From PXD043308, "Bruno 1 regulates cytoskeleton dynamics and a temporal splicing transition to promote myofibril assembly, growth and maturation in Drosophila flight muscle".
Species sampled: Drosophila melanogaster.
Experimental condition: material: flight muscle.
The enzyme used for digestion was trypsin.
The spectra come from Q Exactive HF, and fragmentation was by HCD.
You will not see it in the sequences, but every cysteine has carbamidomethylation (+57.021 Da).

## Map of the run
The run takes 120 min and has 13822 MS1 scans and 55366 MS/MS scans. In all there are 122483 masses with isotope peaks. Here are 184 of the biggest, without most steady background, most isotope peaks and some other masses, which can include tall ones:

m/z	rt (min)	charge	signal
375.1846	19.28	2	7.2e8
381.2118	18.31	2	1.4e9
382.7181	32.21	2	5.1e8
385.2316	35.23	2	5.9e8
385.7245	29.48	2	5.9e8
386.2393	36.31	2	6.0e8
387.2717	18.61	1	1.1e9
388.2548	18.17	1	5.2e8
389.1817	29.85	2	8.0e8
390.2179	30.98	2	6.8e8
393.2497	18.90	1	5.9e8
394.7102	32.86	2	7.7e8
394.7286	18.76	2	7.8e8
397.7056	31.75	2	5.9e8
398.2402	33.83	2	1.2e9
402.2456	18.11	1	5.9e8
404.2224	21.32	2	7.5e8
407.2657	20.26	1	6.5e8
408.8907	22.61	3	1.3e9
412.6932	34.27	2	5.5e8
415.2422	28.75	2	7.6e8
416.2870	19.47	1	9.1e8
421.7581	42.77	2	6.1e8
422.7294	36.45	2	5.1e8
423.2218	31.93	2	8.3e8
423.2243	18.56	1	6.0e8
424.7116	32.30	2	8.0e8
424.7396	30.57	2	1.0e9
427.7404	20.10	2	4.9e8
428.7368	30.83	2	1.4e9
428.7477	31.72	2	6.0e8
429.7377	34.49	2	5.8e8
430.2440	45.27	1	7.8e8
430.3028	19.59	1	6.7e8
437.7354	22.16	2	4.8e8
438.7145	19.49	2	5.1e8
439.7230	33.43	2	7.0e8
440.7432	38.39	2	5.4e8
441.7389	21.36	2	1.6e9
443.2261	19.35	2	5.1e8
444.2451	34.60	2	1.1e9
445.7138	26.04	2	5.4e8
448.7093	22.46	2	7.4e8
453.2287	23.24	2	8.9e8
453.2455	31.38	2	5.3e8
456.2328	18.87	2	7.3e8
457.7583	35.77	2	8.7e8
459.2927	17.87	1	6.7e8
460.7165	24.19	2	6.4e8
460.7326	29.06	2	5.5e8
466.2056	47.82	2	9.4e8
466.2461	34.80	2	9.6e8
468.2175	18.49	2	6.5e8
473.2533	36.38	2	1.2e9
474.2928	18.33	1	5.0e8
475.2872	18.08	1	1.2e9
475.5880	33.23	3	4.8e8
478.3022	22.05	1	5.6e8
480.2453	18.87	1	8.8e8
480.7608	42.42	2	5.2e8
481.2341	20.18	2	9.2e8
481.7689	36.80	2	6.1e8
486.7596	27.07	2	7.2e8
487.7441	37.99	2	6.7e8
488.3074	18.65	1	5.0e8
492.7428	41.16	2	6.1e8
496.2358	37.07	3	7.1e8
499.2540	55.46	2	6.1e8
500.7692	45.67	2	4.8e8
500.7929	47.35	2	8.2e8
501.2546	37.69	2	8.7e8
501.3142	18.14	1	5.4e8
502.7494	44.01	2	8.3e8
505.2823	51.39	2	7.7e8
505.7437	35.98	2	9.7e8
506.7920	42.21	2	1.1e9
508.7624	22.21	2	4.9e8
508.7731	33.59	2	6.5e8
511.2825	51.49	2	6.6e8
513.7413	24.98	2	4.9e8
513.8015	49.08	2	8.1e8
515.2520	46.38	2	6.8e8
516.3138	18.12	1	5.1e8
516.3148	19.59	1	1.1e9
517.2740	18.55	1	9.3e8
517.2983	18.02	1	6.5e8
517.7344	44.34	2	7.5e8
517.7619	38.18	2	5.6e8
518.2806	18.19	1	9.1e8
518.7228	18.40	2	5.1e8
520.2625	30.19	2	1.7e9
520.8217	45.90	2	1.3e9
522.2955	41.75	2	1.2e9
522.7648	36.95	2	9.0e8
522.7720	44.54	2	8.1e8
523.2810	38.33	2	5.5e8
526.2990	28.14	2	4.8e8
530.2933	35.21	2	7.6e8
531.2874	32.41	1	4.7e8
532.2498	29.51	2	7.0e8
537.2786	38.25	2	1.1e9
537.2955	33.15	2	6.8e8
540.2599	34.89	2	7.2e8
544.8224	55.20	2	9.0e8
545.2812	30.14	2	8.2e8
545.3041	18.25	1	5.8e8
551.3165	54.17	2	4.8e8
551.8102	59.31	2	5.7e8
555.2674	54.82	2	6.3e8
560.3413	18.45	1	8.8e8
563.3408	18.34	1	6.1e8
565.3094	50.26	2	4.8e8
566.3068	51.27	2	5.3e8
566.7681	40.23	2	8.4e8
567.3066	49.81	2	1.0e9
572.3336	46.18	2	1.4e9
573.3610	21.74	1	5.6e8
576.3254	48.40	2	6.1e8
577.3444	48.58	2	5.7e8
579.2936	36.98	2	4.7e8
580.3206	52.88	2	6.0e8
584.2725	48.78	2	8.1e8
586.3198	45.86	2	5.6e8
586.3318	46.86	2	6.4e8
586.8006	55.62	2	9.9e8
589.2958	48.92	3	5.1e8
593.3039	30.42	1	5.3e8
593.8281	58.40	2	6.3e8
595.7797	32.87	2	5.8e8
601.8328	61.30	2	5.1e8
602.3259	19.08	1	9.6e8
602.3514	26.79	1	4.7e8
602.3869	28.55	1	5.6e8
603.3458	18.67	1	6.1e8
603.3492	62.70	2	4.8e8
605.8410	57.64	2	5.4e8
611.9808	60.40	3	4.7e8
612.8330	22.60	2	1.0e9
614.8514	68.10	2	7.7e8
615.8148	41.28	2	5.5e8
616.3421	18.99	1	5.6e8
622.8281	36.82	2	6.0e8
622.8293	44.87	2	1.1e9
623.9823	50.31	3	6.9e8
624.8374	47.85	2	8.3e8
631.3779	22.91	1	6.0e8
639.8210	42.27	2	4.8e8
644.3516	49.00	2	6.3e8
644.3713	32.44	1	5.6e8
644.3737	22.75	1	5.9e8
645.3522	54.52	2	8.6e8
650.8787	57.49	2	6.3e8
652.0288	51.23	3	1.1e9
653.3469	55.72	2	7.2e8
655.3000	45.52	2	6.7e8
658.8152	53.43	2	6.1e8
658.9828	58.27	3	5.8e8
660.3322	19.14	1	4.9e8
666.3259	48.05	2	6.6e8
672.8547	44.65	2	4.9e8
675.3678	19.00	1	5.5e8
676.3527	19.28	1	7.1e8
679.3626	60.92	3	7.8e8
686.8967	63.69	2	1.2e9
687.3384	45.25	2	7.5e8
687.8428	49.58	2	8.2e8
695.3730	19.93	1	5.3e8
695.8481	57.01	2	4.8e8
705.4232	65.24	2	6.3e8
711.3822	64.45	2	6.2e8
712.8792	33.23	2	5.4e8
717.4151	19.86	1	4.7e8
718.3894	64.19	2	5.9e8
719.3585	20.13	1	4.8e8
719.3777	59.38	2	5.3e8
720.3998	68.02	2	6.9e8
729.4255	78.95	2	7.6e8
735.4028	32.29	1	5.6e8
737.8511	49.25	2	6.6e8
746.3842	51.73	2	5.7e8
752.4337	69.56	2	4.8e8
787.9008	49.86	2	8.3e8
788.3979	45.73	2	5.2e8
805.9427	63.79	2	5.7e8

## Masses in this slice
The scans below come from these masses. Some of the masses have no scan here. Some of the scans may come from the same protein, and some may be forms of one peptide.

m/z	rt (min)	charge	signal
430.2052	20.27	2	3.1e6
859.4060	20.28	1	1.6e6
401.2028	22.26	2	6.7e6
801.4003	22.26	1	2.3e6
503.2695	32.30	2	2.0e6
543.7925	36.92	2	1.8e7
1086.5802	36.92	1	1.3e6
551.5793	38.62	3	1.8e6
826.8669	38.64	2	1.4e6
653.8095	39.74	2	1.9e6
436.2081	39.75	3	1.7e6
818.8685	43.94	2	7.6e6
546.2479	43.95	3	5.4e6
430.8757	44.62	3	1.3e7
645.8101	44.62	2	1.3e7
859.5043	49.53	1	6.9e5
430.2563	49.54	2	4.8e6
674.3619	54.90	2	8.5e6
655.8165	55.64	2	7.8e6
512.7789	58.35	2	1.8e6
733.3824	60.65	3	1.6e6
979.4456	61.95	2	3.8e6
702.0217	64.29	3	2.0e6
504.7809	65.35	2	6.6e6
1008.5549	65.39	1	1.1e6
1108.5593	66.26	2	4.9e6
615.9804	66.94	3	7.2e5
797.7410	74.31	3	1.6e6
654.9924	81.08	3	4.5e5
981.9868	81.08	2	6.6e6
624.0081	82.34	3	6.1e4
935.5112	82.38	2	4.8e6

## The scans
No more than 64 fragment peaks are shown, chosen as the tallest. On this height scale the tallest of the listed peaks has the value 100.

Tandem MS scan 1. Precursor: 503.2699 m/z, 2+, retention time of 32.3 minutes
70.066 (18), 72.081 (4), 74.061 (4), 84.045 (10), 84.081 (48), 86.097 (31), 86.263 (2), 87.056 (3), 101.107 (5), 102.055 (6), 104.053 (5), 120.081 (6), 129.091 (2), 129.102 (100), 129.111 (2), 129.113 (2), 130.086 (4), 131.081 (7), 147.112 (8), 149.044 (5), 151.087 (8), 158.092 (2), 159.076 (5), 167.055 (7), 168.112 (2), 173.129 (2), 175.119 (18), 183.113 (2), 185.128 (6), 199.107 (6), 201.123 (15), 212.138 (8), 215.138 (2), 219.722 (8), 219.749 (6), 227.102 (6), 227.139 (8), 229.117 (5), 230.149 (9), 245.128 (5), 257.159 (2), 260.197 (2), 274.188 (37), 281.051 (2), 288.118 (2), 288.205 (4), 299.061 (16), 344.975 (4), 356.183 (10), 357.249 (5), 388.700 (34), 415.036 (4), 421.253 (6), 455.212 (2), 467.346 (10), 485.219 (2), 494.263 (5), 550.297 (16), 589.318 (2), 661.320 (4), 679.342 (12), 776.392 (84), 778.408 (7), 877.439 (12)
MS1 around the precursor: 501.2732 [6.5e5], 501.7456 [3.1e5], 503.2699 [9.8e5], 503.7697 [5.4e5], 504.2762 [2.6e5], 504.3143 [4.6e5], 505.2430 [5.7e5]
Explained peaks:
y1 175.119
y3 421.253
y4 550.297
y5 679.342
y6 776.392
y6(2+) 388.700
y7 877.439
b2 230.149
y1-17 158.092
b2-18 212.138
a1 101.107
precursor-18(2+) 494.263
int PEEV 455.212
immonium P 70.066
immonium V 72.081
immonium T 74.061
immonium E-18 84.045
immonium K-17 84.081
immonium E 102.055
immonium F 120.081
immonium R 129.113
Match: KTPEEVFR, probability 98%
Source protein: Ryanodine receptor (RyR, Q24498)

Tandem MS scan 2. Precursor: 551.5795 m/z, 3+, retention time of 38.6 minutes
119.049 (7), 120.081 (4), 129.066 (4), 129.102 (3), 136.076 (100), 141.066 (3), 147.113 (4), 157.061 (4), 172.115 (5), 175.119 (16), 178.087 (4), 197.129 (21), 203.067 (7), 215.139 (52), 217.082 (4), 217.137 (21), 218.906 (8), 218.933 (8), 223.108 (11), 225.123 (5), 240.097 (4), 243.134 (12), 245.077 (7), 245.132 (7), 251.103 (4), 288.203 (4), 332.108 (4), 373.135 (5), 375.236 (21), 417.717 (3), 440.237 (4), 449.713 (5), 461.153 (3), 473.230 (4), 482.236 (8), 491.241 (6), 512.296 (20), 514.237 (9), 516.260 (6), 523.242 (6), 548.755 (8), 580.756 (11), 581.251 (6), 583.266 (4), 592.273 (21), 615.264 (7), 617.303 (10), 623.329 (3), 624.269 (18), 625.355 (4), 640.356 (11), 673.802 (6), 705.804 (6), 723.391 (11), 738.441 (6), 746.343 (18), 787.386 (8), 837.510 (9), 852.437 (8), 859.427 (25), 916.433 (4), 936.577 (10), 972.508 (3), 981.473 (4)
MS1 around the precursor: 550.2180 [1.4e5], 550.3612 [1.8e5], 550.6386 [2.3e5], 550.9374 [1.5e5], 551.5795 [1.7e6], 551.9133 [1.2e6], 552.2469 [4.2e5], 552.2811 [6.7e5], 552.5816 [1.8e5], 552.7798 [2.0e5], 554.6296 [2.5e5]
Explained peaks:
y1 175.119
y2 288.203
y3 375.236
y4 512.296
y5 640.356
y6 787.386
y7 916.433
y8(2+) 523.242
y9(2+) 580.756
y10(2+) 624.269
y11(2+) 705.804
b2 243.134
y5-17 623.329
y6-64 723.391
y7-64 852.437
y7-18(2+) 449.713
y8-64 981.473
y8-64(2+) 491.241
y8-18(2+) 514.237
y9-64(2+) 548.755
y10-64(2+) 592.273
y10-18(2+) 615.264
y11-64(2+) 673.802
b2-18 225.123
a2 215.139
int SD 203.067
int DE-28 217.082
int YS-28 223.108
int DE 245.077
int YS 251.103
int SDE 332.108
int SDEE 461.153
immonium Y 136.076
Match: ELYSDEEM(ox)QHSLR, probability 99%
Source protein: Ryanodine receptor (RyR, Q24498)

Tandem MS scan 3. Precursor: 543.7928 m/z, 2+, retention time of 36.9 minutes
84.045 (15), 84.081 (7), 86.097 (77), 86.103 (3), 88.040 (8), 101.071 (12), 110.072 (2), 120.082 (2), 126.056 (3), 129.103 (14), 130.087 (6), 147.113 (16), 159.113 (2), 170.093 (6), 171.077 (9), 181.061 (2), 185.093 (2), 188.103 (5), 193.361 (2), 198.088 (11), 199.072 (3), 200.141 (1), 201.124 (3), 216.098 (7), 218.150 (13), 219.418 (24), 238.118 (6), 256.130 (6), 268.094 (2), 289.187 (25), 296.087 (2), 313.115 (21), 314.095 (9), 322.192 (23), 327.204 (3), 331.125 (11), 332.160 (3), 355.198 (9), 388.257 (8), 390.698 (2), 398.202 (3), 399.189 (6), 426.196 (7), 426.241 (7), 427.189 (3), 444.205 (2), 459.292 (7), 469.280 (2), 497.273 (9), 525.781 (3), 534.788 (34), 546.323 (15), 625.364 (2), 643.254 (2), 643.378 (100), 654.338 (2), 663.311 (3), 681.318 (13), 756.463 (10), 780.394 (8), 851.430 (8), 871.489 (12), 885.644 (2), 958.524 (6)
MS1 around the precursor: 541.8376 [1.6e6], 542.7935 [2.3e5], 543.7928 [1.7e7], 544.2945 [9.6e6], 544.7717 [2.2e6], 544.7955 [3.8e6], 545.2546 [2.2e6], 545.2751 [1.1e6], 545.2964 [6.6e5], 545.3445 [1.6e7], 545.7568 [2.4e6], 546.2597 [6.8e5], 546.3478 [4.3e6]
Explained peaks:
y1 147.113
y2 218.150
y3 289.187
y4 388.257
y5 459.292
y6 546.323
y7 643.378
y7(2+) 322.192
y8 756.463
y9 871.489
y10 958.524
b2 216.098
b3 331.125
b4 444.205
y1-18 129.103
y1-17 130.087
y2-18 200.141
y2-17 201.124
y7-18 625.364
b2-18 198.088
b2-17 199.072
b3-18 313.115
b3-17 314.095
b4-18 426.196
b7-18 681.318
b8-18 780.394
b9-18 851.430
a1 101.071
a2 188.103
precursor-18(2+) 534.788
int PS 185.093
int PSA-18 238.118
int PSA 256.130
int PSAV 355.198
int PSAVAA 497.273
immonium Q-17 84.045
immonium K-17 84.081
immonium L/I 86.097
immonium D 88.040
Match: QSDLPSAVAAK, probability 99%
Source protein: Ryanodine receptor (RyR, Q24498)

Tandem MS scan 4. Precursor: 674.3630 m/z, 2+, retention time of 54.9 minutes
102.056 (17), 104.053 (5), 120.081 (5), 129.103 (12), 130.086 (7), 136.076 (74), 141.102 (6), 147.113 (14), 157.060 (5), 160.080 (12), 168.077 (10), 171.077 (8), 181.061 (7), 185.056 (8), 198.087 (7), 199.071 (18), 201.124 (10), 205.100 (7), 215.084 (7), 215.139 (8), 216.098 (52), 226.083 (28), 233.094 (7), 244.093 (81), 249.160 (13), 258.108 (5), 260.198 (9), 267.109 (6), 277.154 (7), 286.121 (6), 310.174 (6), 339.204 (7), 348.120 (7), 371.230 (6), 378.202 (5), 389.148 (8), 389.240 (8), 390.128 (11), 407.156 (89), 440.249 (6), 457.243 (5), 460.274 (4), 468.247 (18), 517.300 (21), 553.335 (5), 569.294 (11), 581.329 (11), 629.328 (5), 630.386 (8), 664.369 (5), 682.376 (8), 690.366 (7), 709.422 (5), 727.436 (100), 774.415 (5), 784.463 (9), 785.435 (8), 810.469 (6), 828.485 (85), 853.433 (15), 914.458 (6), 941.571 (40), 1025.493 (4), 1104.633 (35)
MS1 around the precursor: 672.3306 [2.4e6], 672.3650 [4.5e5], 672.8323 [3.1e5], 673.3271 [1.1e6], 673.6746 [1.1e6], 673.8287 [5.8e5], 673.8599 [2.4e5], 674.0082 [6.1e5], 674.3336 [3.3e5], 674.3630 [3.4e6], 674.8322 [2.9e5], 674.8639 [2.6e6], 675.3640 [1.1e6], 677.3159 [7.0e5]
Explained peaks:
y1 147.113
y2 260.198
y3 389.240
y4 460.274
y5 517.300
y6 630.386
y7 727.436
y8 828.485
y9 941.571
y10 1104.633
b2 244.093
b3 407.156
y1-18 129.103
y1-17 130.086
y3-18 371.230
y7-18 709.422
y8-18 810.469
b2-18 226.083
b3-18 389.148
b3-17 390.128
a2 216.098
int IT 215.139
int YI-28 249.160
int GAE 258.108
int YI 277.154
int PLGA 339.204
int YIT 378.202
int PLGAE 468.247
int PLGAEL 581.329
immonium E 102.056
immonium Y 136.076
Match: NEYITPLGAELK, probability 99%
Source protein: Ryanodine receptor (RyR, Q24498)

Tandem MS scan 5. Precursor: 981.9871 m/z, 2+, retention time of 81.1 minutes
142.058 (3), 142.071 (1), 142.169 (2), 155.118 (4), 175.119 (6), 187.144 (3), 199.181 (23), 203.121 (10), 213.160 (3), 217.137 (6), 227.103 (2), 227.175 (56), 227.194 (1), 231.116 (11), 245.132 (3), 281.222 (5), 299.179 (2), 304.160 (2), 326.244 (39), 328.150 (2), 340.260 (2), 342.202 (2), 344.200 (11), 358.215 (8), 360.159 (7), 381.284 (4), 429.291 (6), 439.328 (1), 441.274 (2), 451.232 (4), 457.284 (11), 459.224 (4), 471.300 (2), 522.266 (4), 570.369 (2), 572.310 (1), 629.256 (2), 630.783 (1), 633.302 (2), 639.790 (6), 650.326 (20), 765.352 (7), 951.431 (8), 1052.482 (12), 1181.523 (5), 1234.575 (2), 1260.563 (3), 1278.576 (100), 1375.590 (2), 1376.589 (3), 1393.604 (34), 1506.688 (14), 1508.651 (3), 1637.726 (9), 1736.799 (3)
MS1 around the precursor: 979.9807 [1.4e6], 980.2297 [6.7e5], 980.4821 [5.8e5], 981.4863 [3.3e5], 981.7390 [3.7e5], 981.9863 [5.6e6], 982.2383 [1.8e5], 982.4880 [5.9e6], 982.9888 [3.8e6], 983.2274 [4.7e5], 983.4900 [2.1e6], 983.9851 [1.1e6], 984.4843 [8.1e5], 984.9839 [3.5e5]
Explained peaks:
y1 175.119
y2 304.160
y3 451.232
y4 522.266
y5 650.326
y6 765.352
y7 951.431
y8 1052.482
y9 1181.523
y10 1278.576
y10(2+) 639.790
y11 1393.604
y12 1506.688
y13 1637.726
y14 1736.799
b2 227.175
b3 326.244
b4 457.284
b5 570.369
y5-17 633.302
y10-18 1260.563
y10-18(2+) 630.783
y11-18 1375.590
a2 199.181
a4 429.291
int VM-28 203.121
int LV 213.160
int MI-28 217.137
int PE 227.103
int VM 231.116
int MI 245.132
int PET 328.150
int LVM 344.200
int MID 360.159
int VMID 459.224
int PETWD 629.256
y11-18 M+1 1376.589
Match: LLVMIDPETWDQAFER, probability 99%
Source protein: Ryanodine receptor (RyR, Q24498)

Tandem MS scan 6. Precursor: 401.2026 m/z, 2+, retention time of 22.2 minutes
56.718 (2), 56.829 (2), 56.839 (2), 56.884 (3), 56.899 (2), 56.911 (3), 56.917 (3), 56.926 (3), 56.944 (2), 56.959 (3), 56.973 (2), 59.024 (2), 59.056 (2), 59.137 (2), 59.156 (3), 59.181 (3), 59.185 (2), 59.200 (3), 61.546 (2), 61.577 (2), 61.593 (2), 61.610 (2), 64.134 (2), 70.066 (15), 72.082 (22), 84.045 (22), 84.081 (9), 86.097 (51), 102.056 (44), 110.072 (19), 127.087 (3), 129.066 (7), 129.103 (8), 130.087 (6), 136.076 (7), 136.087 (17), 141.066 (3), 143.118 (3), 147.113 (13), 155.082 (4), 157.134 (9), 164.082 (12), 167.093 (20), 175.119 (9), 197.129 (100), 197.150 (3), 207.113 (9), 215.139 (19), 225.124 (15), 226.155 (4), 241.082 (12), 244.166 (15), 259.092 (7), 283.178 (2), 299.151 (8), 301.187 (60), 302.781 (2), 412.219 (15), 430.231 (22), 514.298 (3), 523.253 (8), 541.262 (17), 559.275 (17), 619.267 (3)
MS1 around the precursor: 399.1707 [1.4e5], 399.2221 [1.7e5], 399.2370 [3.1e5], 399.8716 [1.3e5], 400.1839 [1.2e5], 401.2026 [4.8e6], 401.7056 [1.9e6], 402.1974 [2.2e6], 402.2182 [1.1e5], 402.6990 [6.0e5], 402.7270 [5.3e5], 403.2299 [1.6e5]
Explained peaks:
y1 147.113
y2 244.166
y3 301.187
y4 430.231
y5 559.275
y1-18 129.103
y1-17 130.087
y2-18 226.155
y3-18 283.178
y4-18 412.219
y5-18 541.262
b2-18 225.124
a1 102.056
a2 215.139
int GP-28 127.087
int GP 155.082
int EE-18 241.082
int EE 259.092
immonium P 70.066
immonium E-18 84.045
immonium K-17 84.081
immonium L/I 86.097
Match: ELEEGPK, probability 95%
Source protein: Ryanodine receptor (RyR, Q24498)

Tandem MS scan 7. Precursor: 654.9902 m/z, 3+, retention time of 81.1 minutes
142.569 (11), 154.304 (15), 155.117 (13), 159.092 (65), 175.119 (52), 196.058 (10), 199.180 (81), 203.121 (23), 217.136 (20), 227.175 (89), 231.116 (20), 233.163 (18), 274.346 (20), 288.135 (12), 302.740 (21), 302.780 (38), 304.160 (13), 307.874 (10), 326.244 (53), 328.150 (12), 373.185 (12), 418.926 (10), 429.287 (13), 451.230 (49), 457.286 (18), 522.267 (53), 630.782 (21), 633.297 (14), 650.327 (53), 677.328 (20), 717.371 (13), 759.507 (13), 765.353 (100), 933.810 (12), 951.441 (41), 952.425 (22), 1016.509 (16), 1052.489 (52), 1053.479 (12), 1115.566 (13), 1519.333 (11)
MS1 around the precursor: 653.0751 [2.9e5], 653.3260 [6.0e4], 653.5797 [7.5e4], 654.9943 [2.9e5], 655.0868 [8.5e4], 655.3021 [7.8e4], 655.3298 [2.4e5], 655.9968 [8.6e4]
The same neutral mass as scan 5, at another charge and at about the same time. The peaks in common include that scan's y1, y2, y3, y4, y5, y6, y7 and y8.
Explained peaks:
y1 175.119
y2 304.160
y3 451.230
y4 522.267
y5 650.327
y6 765.353
y7 951.441
y8 1052.489
b2 227.175
b3 326.244
b4 457.286
y5-17 633.297
y10-18(2+) 630.782
a2 199.180
a4 429.287
int VM-28 203.121
int VM 231.116
int TW 288.135
int PET 328.150
immonium W 159.092
Match: LLVMIDPETWDQAFER, probability 99%
Source protein: Ryanodine receptor (RyR, Q24498)

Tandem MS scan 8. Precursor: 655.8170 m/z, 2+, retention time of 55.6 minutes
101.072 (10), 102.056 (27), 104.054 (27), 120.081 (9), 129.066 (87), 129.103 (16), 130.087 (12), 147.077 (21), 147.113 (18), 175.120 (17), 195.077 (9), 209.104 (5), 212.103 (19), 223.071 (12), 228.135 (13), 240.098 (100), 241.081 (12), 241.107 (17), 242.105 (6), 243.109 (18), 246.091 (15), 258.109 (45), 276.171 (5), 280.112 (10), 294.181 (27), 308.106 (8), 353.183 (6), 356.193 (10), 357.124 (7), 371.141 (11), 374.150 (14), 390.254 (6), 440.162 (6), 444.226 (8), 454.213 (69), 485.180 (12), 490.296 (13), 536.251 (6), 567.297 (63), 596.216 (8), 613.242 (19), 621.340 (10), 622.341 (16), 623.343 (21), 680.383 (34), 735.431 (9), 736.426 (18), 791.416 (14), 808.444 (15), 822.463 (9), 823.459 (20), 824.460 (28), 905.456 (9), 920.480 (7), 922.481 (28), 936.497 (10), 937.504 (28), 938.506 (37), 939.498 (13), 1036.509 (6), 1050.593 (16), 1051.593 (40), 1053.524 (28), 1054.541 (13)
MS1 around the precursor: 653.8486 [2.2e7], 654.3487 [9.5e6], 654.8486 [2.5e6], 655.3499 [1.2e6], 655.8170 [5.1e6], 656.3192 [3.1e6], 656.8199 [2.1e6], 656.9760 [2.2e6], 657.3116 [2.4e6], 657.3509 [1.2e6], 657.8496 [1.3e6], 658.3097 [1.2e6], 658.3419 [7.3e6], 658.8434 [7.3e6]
Explained peaks:
y1 147.113
y2 294.181
y3 454.213
y4 567.297
y5 680.383
y6 808.444
y7 922.481
y8 1053.524
b2 258.109
y1-18 129.103
y1-17 130.087
y2-18 276.171
y6-17 791.416
y7-17 905.456
b2-18 240.098
b2-17 241.081
b3-18 371.141
b4-18 485.180
b5-18 613.242
a1 102.056
int NQ 243.109
int MN 246.091
int CF-28 280.112
int CF 308.106
int NQI 356.193
int QMN 374.150
immonium Q 101.072
immonium M 104.054
immonium F 120.081
Match: EQMNQILCFK, probability 99%
Source protein: Ryanodine receptor (RyR, Q24498)

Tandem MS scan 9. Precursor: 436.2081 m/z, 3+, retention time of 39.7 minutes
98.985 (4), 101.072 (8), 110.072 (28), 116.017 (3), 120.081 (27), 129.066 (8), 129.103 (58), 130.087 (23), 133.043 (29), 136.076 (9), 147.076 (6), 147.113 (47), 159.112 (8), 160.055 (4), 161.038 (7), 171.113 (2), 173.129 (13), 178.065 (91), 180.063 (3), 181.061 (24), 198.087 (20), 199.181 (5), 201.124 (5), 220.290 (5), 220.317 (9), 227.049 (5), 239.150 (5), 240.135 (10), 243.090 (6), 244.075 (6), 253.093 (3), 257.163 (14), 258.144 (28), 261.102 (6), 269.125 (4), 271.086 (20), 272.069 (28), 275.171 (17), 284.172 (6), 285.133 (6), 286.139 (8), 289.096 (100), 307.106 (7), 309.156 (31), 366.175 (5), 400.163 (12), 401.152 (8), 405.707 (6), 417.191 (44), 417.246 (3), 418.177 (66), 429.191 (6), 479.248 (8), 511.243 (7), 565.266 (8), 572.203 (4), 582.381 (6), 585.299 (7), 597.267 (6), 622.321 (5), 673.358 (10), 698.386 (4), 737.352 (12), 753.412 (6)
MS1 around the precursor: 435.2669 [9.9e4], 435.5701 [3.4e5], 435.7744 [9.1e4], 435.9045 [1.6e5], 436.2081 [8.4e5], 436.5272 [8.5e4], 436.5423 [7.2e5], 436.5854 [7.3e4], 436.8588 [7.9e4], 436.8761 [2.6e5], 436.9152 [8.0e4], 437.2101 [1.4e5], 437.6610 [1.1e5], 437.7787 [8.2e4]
Explained peaks:
y1 147.113
y2 275.171
y5 622.321
y6 737.352
y8(2+) 511.243
y10(2+) 597.267
b2 171.113
b3 286.139
y1-18 129.103
y1-17 130.087
y2-18 257.163
y7-17(2+) 429.191
y10-64(2+) 565.266
a3 258.144
int DFH 400.163
immonium Q 101.072
immonium H 110.072
immonium F 120.081
Match: LGDFHDSLM(ox)QK, probability 99%
Source protein: Ryanodine receptor (RyR, Q24498)

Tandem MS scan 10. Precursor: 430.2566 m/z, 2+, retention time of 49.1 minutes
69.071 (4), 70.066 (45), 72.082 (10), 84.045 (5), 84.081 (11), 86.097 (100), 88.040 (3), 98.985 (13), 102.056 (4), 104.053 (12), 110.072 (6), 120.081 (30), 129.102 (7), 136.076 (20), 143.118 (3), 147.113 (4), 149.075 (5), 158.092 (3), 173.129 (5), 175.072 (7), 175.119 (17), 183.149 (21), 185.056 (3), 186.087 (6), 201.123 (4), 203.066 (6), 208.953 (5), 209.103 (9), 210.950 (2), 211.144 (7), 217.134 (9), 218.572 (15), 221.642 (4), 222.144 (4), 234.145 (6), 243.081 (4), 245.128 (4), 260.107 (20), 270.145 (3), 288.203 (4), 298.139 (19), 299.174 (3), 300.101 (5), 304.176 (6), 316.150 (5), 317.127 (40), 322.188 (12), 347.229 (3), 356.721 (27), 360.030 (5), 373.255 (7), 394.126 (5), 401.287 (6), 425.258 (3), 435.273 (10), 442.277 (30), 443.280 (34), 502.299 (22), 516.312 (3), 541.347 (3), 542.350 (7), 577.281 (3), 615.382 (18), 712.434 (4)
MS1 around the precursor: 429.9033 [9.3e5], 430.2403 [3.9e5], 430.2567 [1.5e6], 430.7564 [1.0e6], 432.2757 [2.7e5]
Explained peaks:
y1 175.119
y3 373.255
y4 502.299
y5 615.382
y6 712.434
y6(2+) 356.721
b2 245.128
y1-17 158.092
a2 217.134
int PL-28 183.149
int PL 211.144
immonium P 70.066
immonium V 72.082
immonium E-18 84.045
immonium L/I 86.097
immonium E 102.056
immonium F 120.081
Match: FPLEVVR, probability 98%
Source protein: Ryanodine receptor (RyR, Q24498)
Probable second peptide in the scan: HALIIYDDLSK (3+, m/z 429.90): y1 147.113, b2 209.103, y2 234.145, b3 322.188, y3 347.229, b4 435.273, y5 577.281

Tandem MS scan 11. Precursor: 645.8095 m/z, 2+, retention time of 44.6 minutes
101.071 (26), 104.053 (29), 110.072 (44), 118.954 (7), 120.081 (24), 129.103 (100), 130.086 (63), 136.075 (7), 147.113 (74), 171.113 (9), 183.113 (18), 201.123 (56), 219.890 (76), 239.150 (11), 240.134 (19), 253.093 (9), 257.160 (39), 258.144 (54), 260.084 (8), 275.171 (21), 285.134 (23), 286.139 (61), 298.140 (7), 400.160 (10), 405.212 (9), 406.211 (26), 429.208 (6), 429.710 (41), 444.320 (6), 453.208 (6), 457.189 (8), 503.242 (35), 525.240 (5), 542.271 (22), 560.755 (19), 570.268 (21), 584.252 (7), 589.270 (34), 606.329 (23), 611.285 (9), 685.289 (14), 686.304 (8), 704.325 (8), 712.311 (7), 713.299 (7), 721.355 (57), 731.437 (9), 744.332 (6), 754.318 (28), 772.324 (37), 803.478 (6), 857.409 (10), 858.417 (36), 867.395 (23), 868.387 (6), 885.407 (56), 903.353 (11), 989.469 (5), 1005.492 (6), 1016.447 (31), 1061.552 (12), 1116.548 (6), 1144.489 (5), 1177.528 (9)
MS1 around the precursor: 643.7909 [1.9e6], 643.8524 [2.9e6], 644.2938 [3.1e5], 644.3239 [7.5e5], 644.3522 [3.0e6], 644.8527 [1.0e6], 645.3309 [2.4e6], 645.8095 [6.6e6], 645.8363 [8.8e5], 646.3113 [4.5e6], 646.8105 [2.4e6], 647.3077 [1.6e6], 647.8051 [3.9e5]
Against scan 9, this peptide measures about 16.00 Da lighter. Recurring here: scan 9's b2, b3, y1 and y2. Moved by the same mass, divided by the ion's charge: that scan's y5 to 606.329, y6 to 721.355, y8(2+) to 503.242, y10(2+) to 589.270.
Explained peaks:
y1 147.113
y2 275.171
y3 406.211
y5 606.329
y6 721.355
y7 858.417
y7(2+) 429.710
y8 1005.492
y8(2+) 503.242
y9(2+) 560.755
y10 1177.528
y10(2+) 589.270
b2 171.113
b3 286.139
b5 570.268
b6 685.289
b7 772.324
b8 885.407
b9 1016.447
b10 1144.489
y1-18 129.103
y1-17 130.086
y2-18 257.160
y6-17 704.325
b7-18 754.318
b8-18 867.395
a3 258.144
a5 542.271
a7 744.332
a8 857.409
int SL-18 183.113
int SL 201.123
int HD 253.093
int FH 285.134
int DFH 400.160
int HDSL 453.208
immonium Q 101.071
immonium M 104.053
immonium H 110.072
immonium F 120.081
Match: LGDFHDSLMQK, probability 99%
Source protein: Ryanodine receptor (RyR, Q24498)

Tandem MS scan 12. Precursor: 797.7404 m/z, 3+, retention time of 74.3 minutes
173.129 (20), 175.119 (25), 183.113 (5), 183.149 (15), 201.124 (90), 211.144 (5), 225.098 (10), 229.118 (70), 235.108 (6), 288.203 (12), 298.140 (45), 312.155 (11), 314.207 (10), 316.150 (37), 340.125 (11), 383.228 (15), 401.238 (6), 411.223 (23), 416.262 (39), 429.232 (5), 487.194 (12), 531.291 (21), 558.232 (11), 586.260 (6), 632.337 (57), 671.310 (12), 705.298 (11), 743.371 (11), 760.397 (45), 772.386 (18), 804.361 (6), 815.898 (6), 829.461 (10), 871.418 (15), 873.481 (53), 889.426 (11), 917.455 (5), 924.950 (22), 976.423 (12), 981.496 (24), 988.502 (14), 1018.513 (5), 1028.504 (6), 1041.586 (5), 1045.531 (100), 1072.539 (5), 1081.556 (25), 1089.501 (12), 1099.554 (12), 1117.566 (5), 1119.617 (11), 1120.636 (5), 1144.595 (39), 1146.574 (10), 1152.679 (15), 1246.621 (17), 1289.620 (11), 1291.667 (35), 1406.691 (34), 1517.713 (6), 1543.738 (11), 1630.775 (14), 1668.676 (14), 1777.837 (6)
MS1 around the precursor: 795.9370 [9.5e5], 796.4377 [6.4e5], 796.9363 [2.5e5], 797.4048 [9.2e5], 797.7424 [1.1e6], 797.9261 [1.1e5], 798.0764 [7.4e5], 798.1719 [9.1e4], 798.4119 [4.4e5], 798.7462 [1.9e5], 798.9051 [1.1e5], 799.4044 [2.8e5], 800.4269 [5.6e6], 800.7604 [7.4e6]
Explained peaks:
y1 175.119
y2 288.203
y3 416.262
y4 531.291
y5 632.337
y6 760.397
y7 873.481
y8 988.502
y9 1045.531
y10 1144.595
y11 1291.667
y12 1406.691
y13 1543.738
y13(2+) 772.386
y14 1630.775
y15 1777.837
y15(2+) 889.426
y16(2+) 924.950
y17(2+) 981.496
y19(2+) 1081.556
b2 229.118
b3 316.150
b4 429.232
b10 1099.554
b11 1246.621
b14 1517.713
b15(2+) 815.898
y6-17 743.371
y9-17 1028.504
y19-18(2+) 1072.539
b3-18 298.140
b4-18 411.223
b8-18 829.461
b16-17(2+) 871.418
a2 201.124
a4 401.238
int SH 225.098
int FS 235.108
int SII 314.207
int SHD 340.125
int FSHD 487.194
Match: VESIIAFSHDFVGDLQTDQLR selected as M+1, probability 99%
Source protein: Ryanodine receptor (RyR, Q24498)

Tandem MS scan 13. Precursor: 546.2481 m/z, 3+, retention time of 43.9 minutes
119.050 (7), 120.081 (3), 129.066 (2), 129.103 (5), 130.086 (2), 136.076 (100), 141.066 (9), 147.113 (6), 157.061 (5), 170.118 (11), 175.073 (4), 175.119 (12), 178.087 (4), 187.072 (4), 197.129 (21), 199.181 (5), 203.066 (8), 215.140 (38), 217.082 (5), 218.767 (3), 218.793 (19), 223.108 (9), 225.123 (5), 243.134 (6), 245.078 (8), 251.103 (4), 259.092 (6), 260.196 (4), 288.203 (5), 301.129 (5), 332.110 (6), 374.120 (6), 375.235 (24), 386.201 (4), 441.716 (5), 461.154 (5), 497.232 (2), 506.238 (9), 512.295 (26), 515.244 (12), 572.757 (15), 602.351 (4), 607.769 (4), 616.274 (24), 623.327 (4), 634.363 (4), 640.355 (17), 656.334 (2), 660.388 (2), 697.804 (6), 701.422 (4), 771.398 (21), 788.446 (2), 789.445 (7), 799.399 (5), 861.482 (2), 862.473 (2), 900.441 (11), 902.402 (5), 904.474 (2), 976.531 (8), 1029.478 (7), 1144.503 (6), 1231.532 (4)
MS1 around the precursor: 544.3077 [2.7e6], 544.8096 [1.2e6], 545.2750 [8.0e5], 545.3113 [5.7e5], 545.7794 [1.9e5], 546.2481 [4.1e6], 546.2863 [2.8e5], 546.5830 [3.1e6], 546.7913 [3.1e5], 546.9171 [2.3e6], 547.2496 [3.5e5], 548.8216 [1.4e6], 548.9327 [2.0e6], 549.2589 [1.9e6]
Against scan 2, the neutral mass is about 15.99 Da lighter. Shared peaks include scan 2's b2, y1, y2, y3, y4 and y5. Moved by the same mass, divided by the ion's charge: that scan's y6 to 771.398, y7 to 900.441, y8(2+) to 515.244, y9(2+) to 572.757, y10(2+) to 616.274.
Explained peaks:
y1 175.119
y2 288.203
y3 375.235
y4 512.295
y5 640.355
y6 771.398
y6(2+) 386.201
y7 900.441
y8 1029.478
y8(2+) 515.244
y9 1144.503
y9(2+) 572.757
y10 1231.532
y10(2+) 616.274
y11(2+) 697.804
b2 243.134
y5-17 623.327
y7-18(2+) 441.716
y8-18(2+) 506.238
b2-18 225.123
a2 215.140
int SD-28 175.073
int SD 203.066
int DE-28 217.082
int YS-28 223.108
int DE 245.078
int YS 251.103
int EE 259.092
int SDE 332.110
int DEE 374.120
int SDEE 461.154
immonium Y 136.076
Match: ELYSDEEMQHSLR, probability 99%
Source protein: Ryanodine receptor (RyR, Q24498)

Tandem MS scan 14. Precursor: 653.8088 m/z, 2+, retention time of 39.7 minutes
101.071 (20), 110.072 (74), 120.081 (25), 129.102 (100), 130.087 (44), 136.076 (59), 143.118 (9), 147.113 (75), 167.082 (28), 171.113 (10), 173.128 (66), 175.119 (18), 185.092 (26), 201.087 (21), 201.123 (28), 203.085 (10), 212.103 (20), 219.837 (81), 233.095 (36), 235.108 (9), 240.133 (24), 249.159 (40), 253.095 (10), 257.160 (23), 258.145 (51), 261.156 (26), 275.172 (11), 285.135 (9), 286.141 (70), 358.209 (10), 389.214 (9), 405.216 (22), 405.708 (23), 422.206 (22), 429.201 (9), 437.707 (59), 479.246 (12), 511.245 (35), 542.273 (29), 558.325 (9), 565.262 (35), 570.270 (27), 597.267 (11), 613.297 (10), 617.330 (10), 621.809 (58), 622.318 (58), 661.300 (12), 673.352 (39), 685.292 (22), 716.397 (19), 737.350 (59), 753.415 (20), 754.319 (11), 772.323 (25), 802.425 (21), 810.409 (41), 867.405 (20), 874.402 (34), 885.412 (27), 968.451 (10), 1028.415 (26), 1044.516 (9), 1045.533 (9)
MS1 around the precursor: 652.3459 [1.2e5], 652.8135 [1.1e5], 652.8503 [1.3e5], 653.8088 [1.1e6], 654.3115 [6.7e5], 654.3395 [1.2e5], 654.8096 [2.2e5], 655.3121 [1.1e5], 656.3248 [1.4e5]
Same neutral mass as scan 9, in a different charge state and at about the same time. The peaks in common include that scan's b2, b3, y1, y2, y5, y6, y8(2+) and y10(2+).
Explained peaks:
y1 147.113
y2 275.172
y3 422.206
y5 622.318
y6 737.350
y7 874.402
y7(2+) 437.707
y8(2+) 511.245
y10(2+) 597.267
b2 171.113
b3 286.141
b5 570.270
b6 685.292
b7 772.323
b8 885.412
y1-18 129.102
y1-17 130.087
y2-18 257.160
y3-64 358.209
y5-64 558.325
y6-64 673.352
y7-64 810.409
y7-64(2+) 405.708
y7-17(2+) 429.201
y8-64(2+) 479.246
b7-18 754.319
b8-18 867.405
b9-64 968.451
a2 143.118
a3 258.145
a5 542.273
precursor-64(2+) 621.809
int SL-28 173.128
int SL 201.123
int HD 253.095
int FH 285.135
immonium Q 101.071
immonium H 110.072
immonium F 120.081
Match: LGDFHDSLM(ox)QK, probability 99%
Source protein: Ryanodine receptor (RyR, Q24498)

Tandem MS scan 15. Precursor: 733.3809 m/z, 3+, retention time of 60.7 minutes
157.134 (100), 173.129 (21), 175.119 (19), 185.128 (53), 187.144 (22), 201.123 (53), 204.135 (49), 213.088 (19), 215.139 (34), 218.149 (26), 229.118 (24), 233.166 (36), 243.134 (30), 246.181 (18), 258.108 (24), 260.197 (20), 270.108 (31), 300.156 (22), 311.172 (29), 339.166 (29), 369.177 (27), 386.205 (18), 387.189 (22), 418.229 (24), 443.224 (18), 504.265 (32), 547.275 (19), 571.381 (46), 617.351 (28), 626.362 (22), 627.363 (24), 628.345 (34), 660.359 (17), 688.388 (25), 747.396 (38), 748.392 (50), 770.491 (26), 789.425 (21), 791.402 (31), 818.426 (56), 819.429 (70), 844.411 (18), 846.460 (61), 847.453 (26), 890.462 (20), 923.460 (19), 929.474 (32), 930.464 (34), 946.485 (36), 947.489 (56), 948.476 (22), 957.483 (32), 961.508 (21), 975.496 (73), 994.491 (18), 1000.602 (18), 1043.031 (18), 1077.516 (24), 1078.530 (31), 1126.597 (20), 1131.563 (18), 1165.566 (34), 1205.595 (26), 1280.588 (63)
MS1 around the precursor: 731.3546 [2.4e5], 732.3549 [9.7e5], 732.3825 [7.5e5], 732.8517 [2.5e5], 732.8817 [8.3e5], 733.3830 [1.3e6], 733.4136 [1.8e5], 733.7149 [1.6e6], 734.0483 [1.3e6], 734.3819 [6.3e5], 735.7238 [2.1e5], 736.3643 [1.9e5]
Explained peaks:
y2 246.181
y4 504.265
y5 617.351
y6 688.388
y7 789.425
y8 846.460
y9 975.496
y9-18 957.483
Match: VSLNALQEPDGVEGTAIEEVK, probability 90%
Source protein: Ryanodine receptor (RyR, Q24498)
Probable second peptide in the scan: ALDSMQASLEAEAK (2+, m/z 732.36): b2 185.128, y2 218.149, b3 300.156, b4 387.189, y4 418.229, y5 547.275, y6 660.359, y8 818.426, y9 946.485, y10 1077.516

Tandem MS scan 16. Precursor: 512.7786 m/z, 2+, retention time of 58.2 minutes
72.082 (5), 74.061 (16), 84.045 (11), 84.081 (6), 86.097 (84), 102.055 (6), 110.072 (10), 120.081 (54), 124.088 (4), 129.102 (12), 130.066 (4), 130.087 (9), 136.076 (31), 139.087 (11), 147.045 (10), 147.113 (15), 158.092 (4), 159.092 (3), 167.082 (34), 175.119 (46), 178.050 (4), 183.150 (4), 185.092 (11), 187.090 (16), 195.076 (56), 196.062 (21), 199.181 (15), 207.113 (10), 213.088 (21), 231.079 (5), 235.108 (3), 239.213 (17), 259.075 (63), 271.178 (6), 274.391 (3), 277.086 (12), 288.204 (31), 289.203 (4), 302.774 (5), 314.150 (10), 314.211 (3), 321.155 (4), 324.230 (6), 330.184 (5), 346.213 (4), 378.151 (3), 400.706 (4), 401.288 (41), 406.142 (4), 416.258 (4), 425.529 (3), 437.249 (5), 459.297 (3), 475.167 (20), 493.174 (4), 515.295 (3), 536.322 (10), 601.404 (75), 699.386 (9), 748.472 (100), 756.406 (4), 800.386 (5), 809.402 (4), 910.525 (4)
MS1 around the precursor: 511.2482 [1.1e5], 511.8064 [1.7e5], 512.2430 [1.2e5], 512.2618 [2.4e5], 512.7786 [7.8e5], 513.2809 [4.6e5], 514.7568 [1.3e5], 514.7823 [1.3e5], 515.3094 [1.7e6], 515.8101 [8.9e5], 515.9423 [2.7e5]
Explained peaks:
y1 175.119
y2 288.204
y3 401.288
y5 601.404
y6 748.472
b2 277.086
y1-17 158.092
y2-17 271.178
b2-64 213.088
b2-18 259.075
b3-18 406.142
b4-18 493.174
a1 102.055
int FS-28 207.113
int FS 235.108
int SLL 314.211
immonium E-18 84.045
immonium L/I 86.097
immonium F 120.081
Match: EM(ox)FSLLLR, probability 99%
Source protein: Ryanodine receptor (RyR, Q24498)

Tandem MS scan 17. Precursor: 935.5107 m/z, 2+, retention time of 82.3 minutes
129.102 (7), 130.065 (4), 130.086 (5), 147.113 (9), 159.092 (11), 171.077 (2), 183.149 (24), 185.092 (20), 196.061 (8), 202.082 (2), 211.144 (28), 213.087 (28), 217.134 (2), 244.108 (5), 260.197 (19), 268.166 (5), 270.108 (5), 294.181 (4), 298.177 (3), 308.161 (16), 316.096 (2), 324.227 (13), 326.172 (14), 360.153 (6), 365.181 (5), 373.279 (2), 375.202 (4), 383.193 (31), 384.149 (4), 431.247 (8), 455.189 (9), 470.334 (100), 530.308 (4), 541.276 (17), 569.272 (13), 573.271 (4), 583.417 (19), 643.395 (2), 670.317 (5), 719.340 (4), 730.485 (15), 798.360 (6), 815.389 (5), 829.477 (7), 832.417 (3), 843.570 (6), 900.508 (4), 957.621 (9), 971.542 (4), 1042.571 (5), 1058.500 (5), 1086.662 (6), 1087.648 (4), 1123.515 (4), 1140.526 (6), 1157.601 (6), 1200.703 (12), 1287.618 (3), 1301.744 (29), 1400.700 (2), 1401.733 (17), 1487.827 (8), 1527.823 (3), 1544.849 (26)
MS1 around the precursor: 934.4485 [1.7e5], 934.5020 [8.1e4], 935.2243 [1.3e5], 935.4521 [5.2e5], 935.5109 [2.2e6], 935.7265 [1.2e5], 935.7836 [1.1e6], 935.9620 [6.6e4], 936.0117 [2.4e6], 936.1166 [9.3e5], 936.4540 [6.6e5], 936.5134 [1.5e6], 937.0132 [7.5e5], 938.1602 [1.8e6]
Explained peaks:
y1 147.113
y2 260.197
y3 373.279
y4 470.334
y5 583.417
y6 730.485
y7 843.570
y8 957.621
y9 1086.662
y10 1200.703
y11 1301.744
y12 1487.827
y13 1544.849
y14(2+) 829.477
b2 213.087
b3 326.172
b4 383.193
b5 569.272
b6 670.317
b10 1140.526
b11 1287.618
b12 1400.700
y1-18 129.102
y1-17 130.086
y13-17 1527.823
b3-18 308.161
b4-18 365.181
b10-17 1123.515
a2 185.092
a3 298.177
a5 541.276
int PI-28 183.149
int PI 211.144
int GW 244.108
int PIG 268.166
int LPL 324.227
int NLF 375.202
immonium W 159.092
Match: DPIGWTNENLFLPLIK, probability 99%
Source protein: Ryanodine receptor (RyR, Q24498)

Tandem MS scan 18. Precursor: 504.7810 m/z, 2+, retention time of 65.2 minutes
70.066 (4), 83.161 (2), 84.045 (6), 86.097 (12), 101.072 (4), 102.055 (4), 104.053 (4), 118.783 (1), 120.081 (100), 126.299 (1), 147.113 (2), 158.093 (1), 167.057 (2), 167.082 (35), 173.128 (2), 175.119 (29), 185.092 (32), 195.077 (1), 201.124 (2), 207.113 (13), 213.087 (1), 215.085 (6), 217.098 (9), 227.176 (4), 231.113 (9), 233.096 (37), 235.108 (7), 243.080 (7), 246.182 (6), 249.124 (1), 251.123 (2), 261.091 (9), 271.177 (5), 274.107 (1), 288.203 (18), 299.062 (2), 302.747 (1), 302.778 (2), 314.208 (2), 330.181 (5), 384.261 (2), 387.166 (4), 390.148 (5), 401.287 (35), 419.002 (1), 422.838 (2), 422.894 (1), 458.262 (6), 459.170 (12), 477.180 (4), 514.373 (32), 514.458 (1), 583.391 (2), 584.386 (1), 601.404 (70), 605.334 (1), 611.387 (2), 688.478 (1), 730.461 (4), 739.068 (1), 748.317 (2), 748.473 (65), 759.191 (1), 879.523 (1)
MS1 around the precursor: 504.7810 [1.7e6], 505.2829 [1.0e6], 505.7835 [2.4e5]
Compared with scan 16, the neutral mass is about 16.00 Da lighter. The peaks in common include that scan's y1, y2, y3, y5 and y6. Moved by the same mass: scan 16's b2 to 261.091.
Explained peaks:
y1 175.119
y2 288.203
y3 401.287
y4 514.373
y5 601.404
y6 748.473
b2 261.091
y1-17 158.093
y2-17 271.177
y3-17 384.261
y5-18 583.391
y6-18 730.461
b2-18 243.080
b3-18 390.148
b4-18 477.180
a1 102.055
a2 233.096
int SL-28 173.128
int SL 201.124
int FS-28 207.113
int FS-18 217.098
int LL 227.176
int FS 235.108
int SLL 314.208
immonium E-18 84.045
immonium L/I 86.097
immonium M 104.053
immonium F 120.081
Match: EMFSLLLR, probability 99%
Source protein: Ryanodine receptor (RyR, Q24498)

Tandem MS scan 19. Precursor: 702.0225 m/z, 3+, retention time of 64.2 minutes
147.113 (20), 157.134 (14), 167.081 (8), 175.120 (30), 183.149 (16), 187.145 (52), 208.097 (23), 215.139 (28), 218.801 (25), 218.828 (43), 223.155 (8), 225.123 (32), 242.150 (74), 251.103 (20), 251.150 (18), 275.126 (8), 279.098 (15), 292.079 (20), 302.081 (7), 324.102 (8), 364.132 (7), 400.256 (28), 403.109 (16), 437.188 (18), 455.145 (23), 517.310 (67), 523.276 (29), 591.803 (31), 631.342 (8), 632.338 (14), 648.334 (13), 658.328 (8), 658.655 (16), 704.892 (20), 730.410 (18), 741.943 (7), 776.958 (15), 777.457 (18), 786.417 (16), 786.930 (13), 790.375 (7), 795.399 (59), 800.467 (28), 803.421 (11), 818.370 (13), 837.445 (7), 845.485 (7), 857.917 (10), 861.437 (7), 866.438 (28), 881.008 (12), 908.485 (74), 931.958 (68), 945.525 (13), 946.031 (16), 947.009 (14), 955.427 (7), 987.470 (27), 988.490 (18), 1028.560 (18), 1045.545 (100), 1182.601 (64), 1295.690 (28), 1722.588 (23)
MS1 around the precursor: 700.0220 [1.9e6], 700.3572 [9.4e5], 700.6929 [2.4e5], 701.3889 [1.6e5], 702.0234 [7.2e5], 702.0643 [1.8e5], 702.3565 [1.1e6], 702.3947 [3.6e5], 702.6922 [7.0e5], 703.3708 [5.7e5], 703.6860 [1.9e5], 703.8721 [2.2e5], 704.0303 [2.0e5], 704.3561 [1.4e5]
Explained peaks:
y1 175.120
y4 517.310
y5 632.338
y6 795.399
y7 908.485
y8 1045.545
y8(2+) 523.276
y9 1182.601
y9(2+) 591.803
y10 1295.690
y11(2+) 704.892
y12(2+) 786.417
y13(2+) 866.438
y14(2+) 931.958
b2 242.150
y13-17(2+) 857.917
y15-17(2+) 987.470
b2-17 225.123
int LH-28 223.155
int YD-28 251.103
int LH 251.150
int HH 275.126
int YD 279.098
int MC 292.079
int CY 324.102
int CYL 437.188
int MCY 455.145
Match: LQMCYLLHHLYDTQLR, probability 99%
Source protein: Ryanodine receptor (RyR, Q24498)

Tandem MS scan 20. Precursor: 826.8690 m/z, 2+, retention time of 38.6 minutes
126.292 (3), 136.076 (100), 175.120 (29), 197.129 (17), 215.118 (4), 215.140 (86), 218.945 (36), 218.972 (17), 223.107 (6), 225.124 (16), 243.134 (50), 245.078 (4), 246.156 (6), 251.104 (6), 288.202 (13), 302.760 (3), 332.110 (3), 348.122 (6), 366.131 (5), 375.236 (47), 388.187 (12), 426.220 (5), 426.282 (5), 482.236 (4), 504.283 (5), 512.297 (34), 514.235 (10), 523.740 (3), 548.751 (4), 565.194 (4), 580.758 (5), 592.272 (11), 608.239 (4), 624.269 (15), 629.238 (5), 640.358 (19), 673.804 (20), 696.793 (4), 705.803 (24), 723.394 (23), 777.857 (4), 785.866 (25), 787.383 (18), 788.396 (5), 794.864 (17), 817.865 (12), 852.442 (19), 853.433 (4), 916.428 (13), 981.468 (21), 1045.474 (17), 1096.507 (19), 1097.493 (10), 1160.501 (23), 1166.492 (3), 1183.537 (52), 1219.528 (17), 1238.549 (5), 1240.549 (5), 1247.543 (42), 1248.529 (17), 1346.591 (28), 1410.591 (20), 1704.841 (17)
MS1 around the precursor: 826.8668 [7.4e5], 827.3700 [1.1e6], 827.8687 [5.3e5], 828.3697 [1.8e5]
The same neutral mass as scan 2, at another charge and at about the same time. The peaks in common include that scan's y3, y4, y5, y6, y7, y9(2+), y10(2+) and y11(2+).
Explained peaks:
y1 175.120
y2 288.202
y3 375.236
y4 512.297
y5 640.358
y6 787.383
y7 916.428
y8 1045.474
y9 1160.501
y9(2+) 580.758
y10 1247.543
y10(2+) 624.269
y11 1410.591
y11(2+) 705.803
b2 243.134
y6-64 723.394
y8-18(2+) 514.235
y9-64 1096.507
y9-64(2+) 548.751
y10-64 1183.537
y10-64(2+) 592.272
y11-64 1346.591
y11-64(2+) 673.804
y11-18(2+) 696.793
b2-18 225.124
b3-18 388.187
a2 215.140
precursor-64(2+) 794.864
precursor-18(2+) 817.865
int YS-28 223.107
int DE 245.078
int YS 251.104
int SDE 332.110
int YSD-18 348.122
int YSD 366.131
immonium Y 136.076
Match: ELYSDEEM(ox)QHSLR, probability 99%
Source protein: Ryanodine receptor (RyR, Q24498)

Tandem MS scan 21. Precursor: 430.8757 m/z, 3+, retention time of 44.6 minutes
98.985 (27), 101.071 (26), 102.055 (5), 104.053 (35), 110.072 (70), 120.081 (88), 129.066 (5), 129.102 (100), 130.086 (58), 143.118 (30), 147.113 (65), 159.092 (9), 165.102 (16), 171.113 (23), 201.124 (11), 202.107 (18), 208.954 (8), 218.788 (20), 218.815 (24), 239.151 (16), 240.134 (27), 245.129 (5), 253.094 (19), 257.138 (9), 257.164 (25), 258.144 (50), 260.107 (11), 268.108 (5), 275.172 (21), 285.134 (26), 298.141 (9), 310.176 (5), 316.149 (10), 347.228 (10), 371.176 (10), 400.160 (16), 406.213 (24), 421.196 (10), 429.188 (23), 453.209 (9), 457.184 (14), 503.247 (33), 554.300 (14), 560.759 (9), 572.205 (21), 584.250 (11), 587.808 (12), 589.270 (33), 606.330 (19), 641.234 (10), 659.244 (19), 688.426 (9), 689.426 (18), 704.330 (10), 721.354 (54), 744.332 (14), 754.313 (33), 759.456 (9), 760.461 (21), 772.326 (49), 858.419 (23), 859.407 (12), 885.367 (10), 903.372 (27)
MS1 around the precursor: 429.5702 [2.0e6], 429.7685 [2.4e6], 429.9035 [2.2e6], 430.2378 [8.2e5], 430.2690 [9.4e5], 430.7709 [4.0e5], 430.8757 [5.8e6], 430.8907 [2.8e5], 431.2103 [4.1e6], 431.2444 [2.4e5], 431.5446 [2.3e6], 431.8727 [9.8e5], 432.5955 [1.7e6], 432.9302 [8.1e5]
The same neutral mass as scan 11, in a different charge state and at about the same time. Recurring here: that scan's y2, y3, y5, y6, y7, y8(2+), y9(2+) and y10(2+).
Explained peaks:
y1 147.113
y2 275.172
y3 406.213
y5 606.330
y6 721.354
y7 858.419
y8(2+) 503.247
y9(2+) 560.759
y10(2+) 589.270
b2 171.113
b7 772.326
y1-18 129.102
y1-17 130.086
y6-17 704.330
y7-17(2+) 421.196
b7-18 754.313
a2 143.118
a3 258.144
a7 744.332
int SL 201.124
int HD 253.094
int FH-28 257.138
int MQ 260.107
int FH 285.134
int DSL-18 298.141
int DSL 316.149
int DFH 400.160
int HDSL 453.209
int GDFH 457.184
immonium Q 101.071
immonium M 104.053
immonium H 110.072
immonium F 120.081
Match: LGDFHDSLMQK, probability 99%
Source protein: Ryanodine receptor (RyR, Q24498)

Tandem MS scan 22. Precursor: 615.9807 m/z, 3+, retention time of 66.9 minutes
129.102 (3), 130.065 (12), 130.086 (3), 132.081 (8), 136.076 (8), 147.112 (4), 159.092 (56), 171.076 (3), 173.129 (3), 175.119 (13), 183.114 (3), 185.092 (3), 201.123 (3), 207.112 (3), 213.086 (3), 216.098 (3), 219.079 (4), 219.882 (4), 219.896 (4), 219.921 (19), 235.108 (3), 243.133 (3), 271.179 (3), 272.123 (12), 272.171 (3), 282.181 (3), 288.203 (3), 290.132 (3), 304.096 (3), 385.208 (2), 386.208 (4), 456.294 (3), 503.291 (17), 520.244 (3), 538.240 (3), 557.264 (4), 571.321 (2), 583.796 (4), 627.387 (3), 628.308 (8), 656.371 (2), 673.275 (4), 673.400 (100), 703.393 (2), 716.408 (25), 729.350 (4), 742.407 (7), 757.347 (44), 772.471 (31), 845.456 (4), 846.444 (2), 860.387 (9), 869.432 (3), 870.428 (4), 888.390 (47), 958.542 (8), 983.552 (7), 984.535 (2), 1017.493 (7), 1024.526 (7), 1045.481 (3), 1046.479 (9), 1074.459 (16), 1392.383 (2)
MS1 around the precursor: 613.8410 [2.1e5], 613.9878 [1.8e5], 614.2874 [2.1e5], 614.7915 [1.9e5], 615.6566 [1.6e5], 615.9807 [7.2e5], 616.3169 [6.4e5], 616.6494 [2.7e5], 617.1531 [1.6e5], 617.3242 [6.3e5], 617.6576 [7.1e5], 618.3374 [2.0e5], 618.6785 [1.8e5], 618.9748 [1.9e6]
Explained peaks:
y1 175.119
y2 288.203
y4 503.291
y6 673.400
y7 772.471
y8 958.542
b5 557.264
b6 628.308
b7 757.347
b8 888.390
b9 1074.459
y2-17 271.179
y6-17 656.371
a7 729.350
a8 860.387
a9 1046.479
int LS-28 173.129
int LS-18 183.114
int LS 201.123
int SQ 216.098
immonium W 159.092
Match: ARDDVAEMWVGLSQIR, probability 99%
Source protein: Ryanodine receptor (RyR, Q24498)

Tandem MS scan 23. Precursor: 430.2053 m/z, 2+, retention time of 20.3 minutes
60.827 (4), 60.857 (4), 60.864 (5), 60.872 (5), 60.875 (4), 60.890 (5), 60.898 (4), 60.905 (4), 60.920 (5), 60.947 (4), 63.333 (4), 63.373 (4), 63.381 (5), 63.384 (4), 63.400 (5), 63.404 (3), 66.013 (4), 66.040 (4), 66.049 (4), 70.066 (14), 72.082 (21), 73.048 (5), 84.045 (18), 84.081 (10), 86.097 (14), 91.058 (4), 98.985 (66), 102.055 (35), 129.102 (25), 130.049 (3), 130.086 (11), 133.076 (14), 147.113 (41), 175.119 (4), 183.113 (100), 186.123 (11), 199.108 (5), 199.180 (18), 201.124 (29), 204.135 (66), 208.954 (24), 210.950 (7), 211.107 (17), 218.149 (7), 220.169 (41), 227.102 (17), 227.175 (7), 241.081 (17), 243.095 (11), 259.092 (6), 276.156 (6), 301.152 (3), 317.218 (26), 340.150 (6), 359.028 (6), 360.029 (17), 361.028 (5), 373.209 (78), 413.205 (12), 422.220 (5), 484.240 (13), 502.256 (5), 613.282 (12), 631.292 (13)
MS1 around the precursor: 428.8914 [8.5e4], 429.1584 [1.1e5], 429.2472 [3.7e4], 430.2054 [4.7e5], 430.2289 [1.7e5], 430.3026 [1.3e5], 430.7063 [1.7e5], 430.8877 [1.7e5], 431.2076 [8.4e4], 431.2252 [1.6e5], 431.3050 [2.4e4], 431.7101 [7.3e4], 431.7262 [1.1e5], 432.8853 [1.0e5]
Explained peaks:
y1 147.113
y2 276.156
y3 373.209
y4 502.256
y5 631.292
y1-18 129.102
y1-17 130.086
y4-18 484.240
y5-18 613.282
b2-18 211.107
b3-18 340.150
a1 102.055
a2 201.124
immonium P 70.066
immonium V 72.082
immonium E-18 84.045
immonium K-17 84.081
Match: EVEEPEK, probability 99%
Source protein: Ryanodine receptor (RyR, Q24498)

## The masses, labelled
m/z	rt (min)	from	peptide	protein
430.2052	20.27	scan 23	EVEEPEK	RyR
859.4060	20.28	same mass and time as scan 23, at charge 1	EVEEPEK	RyR
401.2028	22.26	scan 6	ELEEGPK	RyR
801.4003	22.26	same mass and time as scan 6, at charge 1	ELEEGPK	RyR
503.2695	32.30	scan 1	KTPEEVFR	RyR
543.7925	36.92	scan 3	QSDLPSAVAAK	RyR
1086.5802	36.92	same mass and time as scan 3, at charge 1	QSDLPSAVAAK	RyR
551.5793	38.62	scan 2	ELYSDEEM(ox)QHSLR	RyR
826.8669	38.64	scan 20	ELYSDEEM(ox)QHSLR	RyR
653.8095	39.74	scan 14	LGDFHDSLM(ox)QK	RyR
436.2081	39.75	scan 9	LGDFHDSLM(ox)QK	RyR
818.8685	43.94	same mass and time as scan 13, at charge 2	ELYSDEEMQHSLR	RyR
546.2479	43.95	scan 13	ELYSDEEMQHSLR	RyR
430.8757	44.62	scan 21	LGDFHDSLMQK	RyR
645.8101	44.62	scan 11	LGDFHDSLMQK	RyR
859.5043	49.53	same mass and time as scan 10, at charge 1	FPLEVVR	RyR
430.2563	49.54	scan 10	FPLEVVR	RyR
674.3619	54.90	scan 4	NEYITPLGAELK	RyR
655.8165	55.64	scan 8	EQMNQILCFK	RyR
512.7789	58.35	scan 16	EM(ox)FSLLLR	RyR
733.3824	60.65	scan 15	VSLNALQEPDGVEGTAIEEVK	RyR
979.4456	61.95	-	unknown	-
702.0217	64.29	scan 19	LQMCYLLHHLYDTQLR	RyR
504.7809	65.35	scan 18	EMFSLLLR	RyR
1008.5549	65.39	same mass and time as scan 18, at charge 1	EMFSLLLR	RyR
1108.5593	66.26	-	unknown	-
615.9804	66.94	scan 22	ARDDVAEMWVGLSQIR	RyR
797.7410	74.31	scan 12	VESIIAFSHDFVGDLQTDQLR selected as M+1	RyR
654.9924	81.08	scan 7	LLVMIDPETWDQAFER	RyR
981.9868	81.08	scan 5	LLVMIDPETWDQAFER	RyR
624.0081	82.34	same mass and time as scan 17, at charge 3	DPIGWTNENLFLPLIK	RyR
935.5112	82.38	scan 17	DPIGWTNENLFLPLIK	RyR

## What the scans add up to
- Scans 1, 2, 3, 4, 5, 6, 7, 8, 9, 10, 11, 12, 13, 14, 15, 16, 17, 18, 19, 20, 21, 22 and 23: 16 peptides of Ryanodine receptor (RyR, Q24498). These scans cover residues 1834-1858, 1903-1909, 1929-1944, 1963-1978, 1999-2014, 2017-2037, 2044-2054, 2065-2074, 2094-2125, 2141-2162, 2186-2193 and 2215-2230 of its 5127 residues.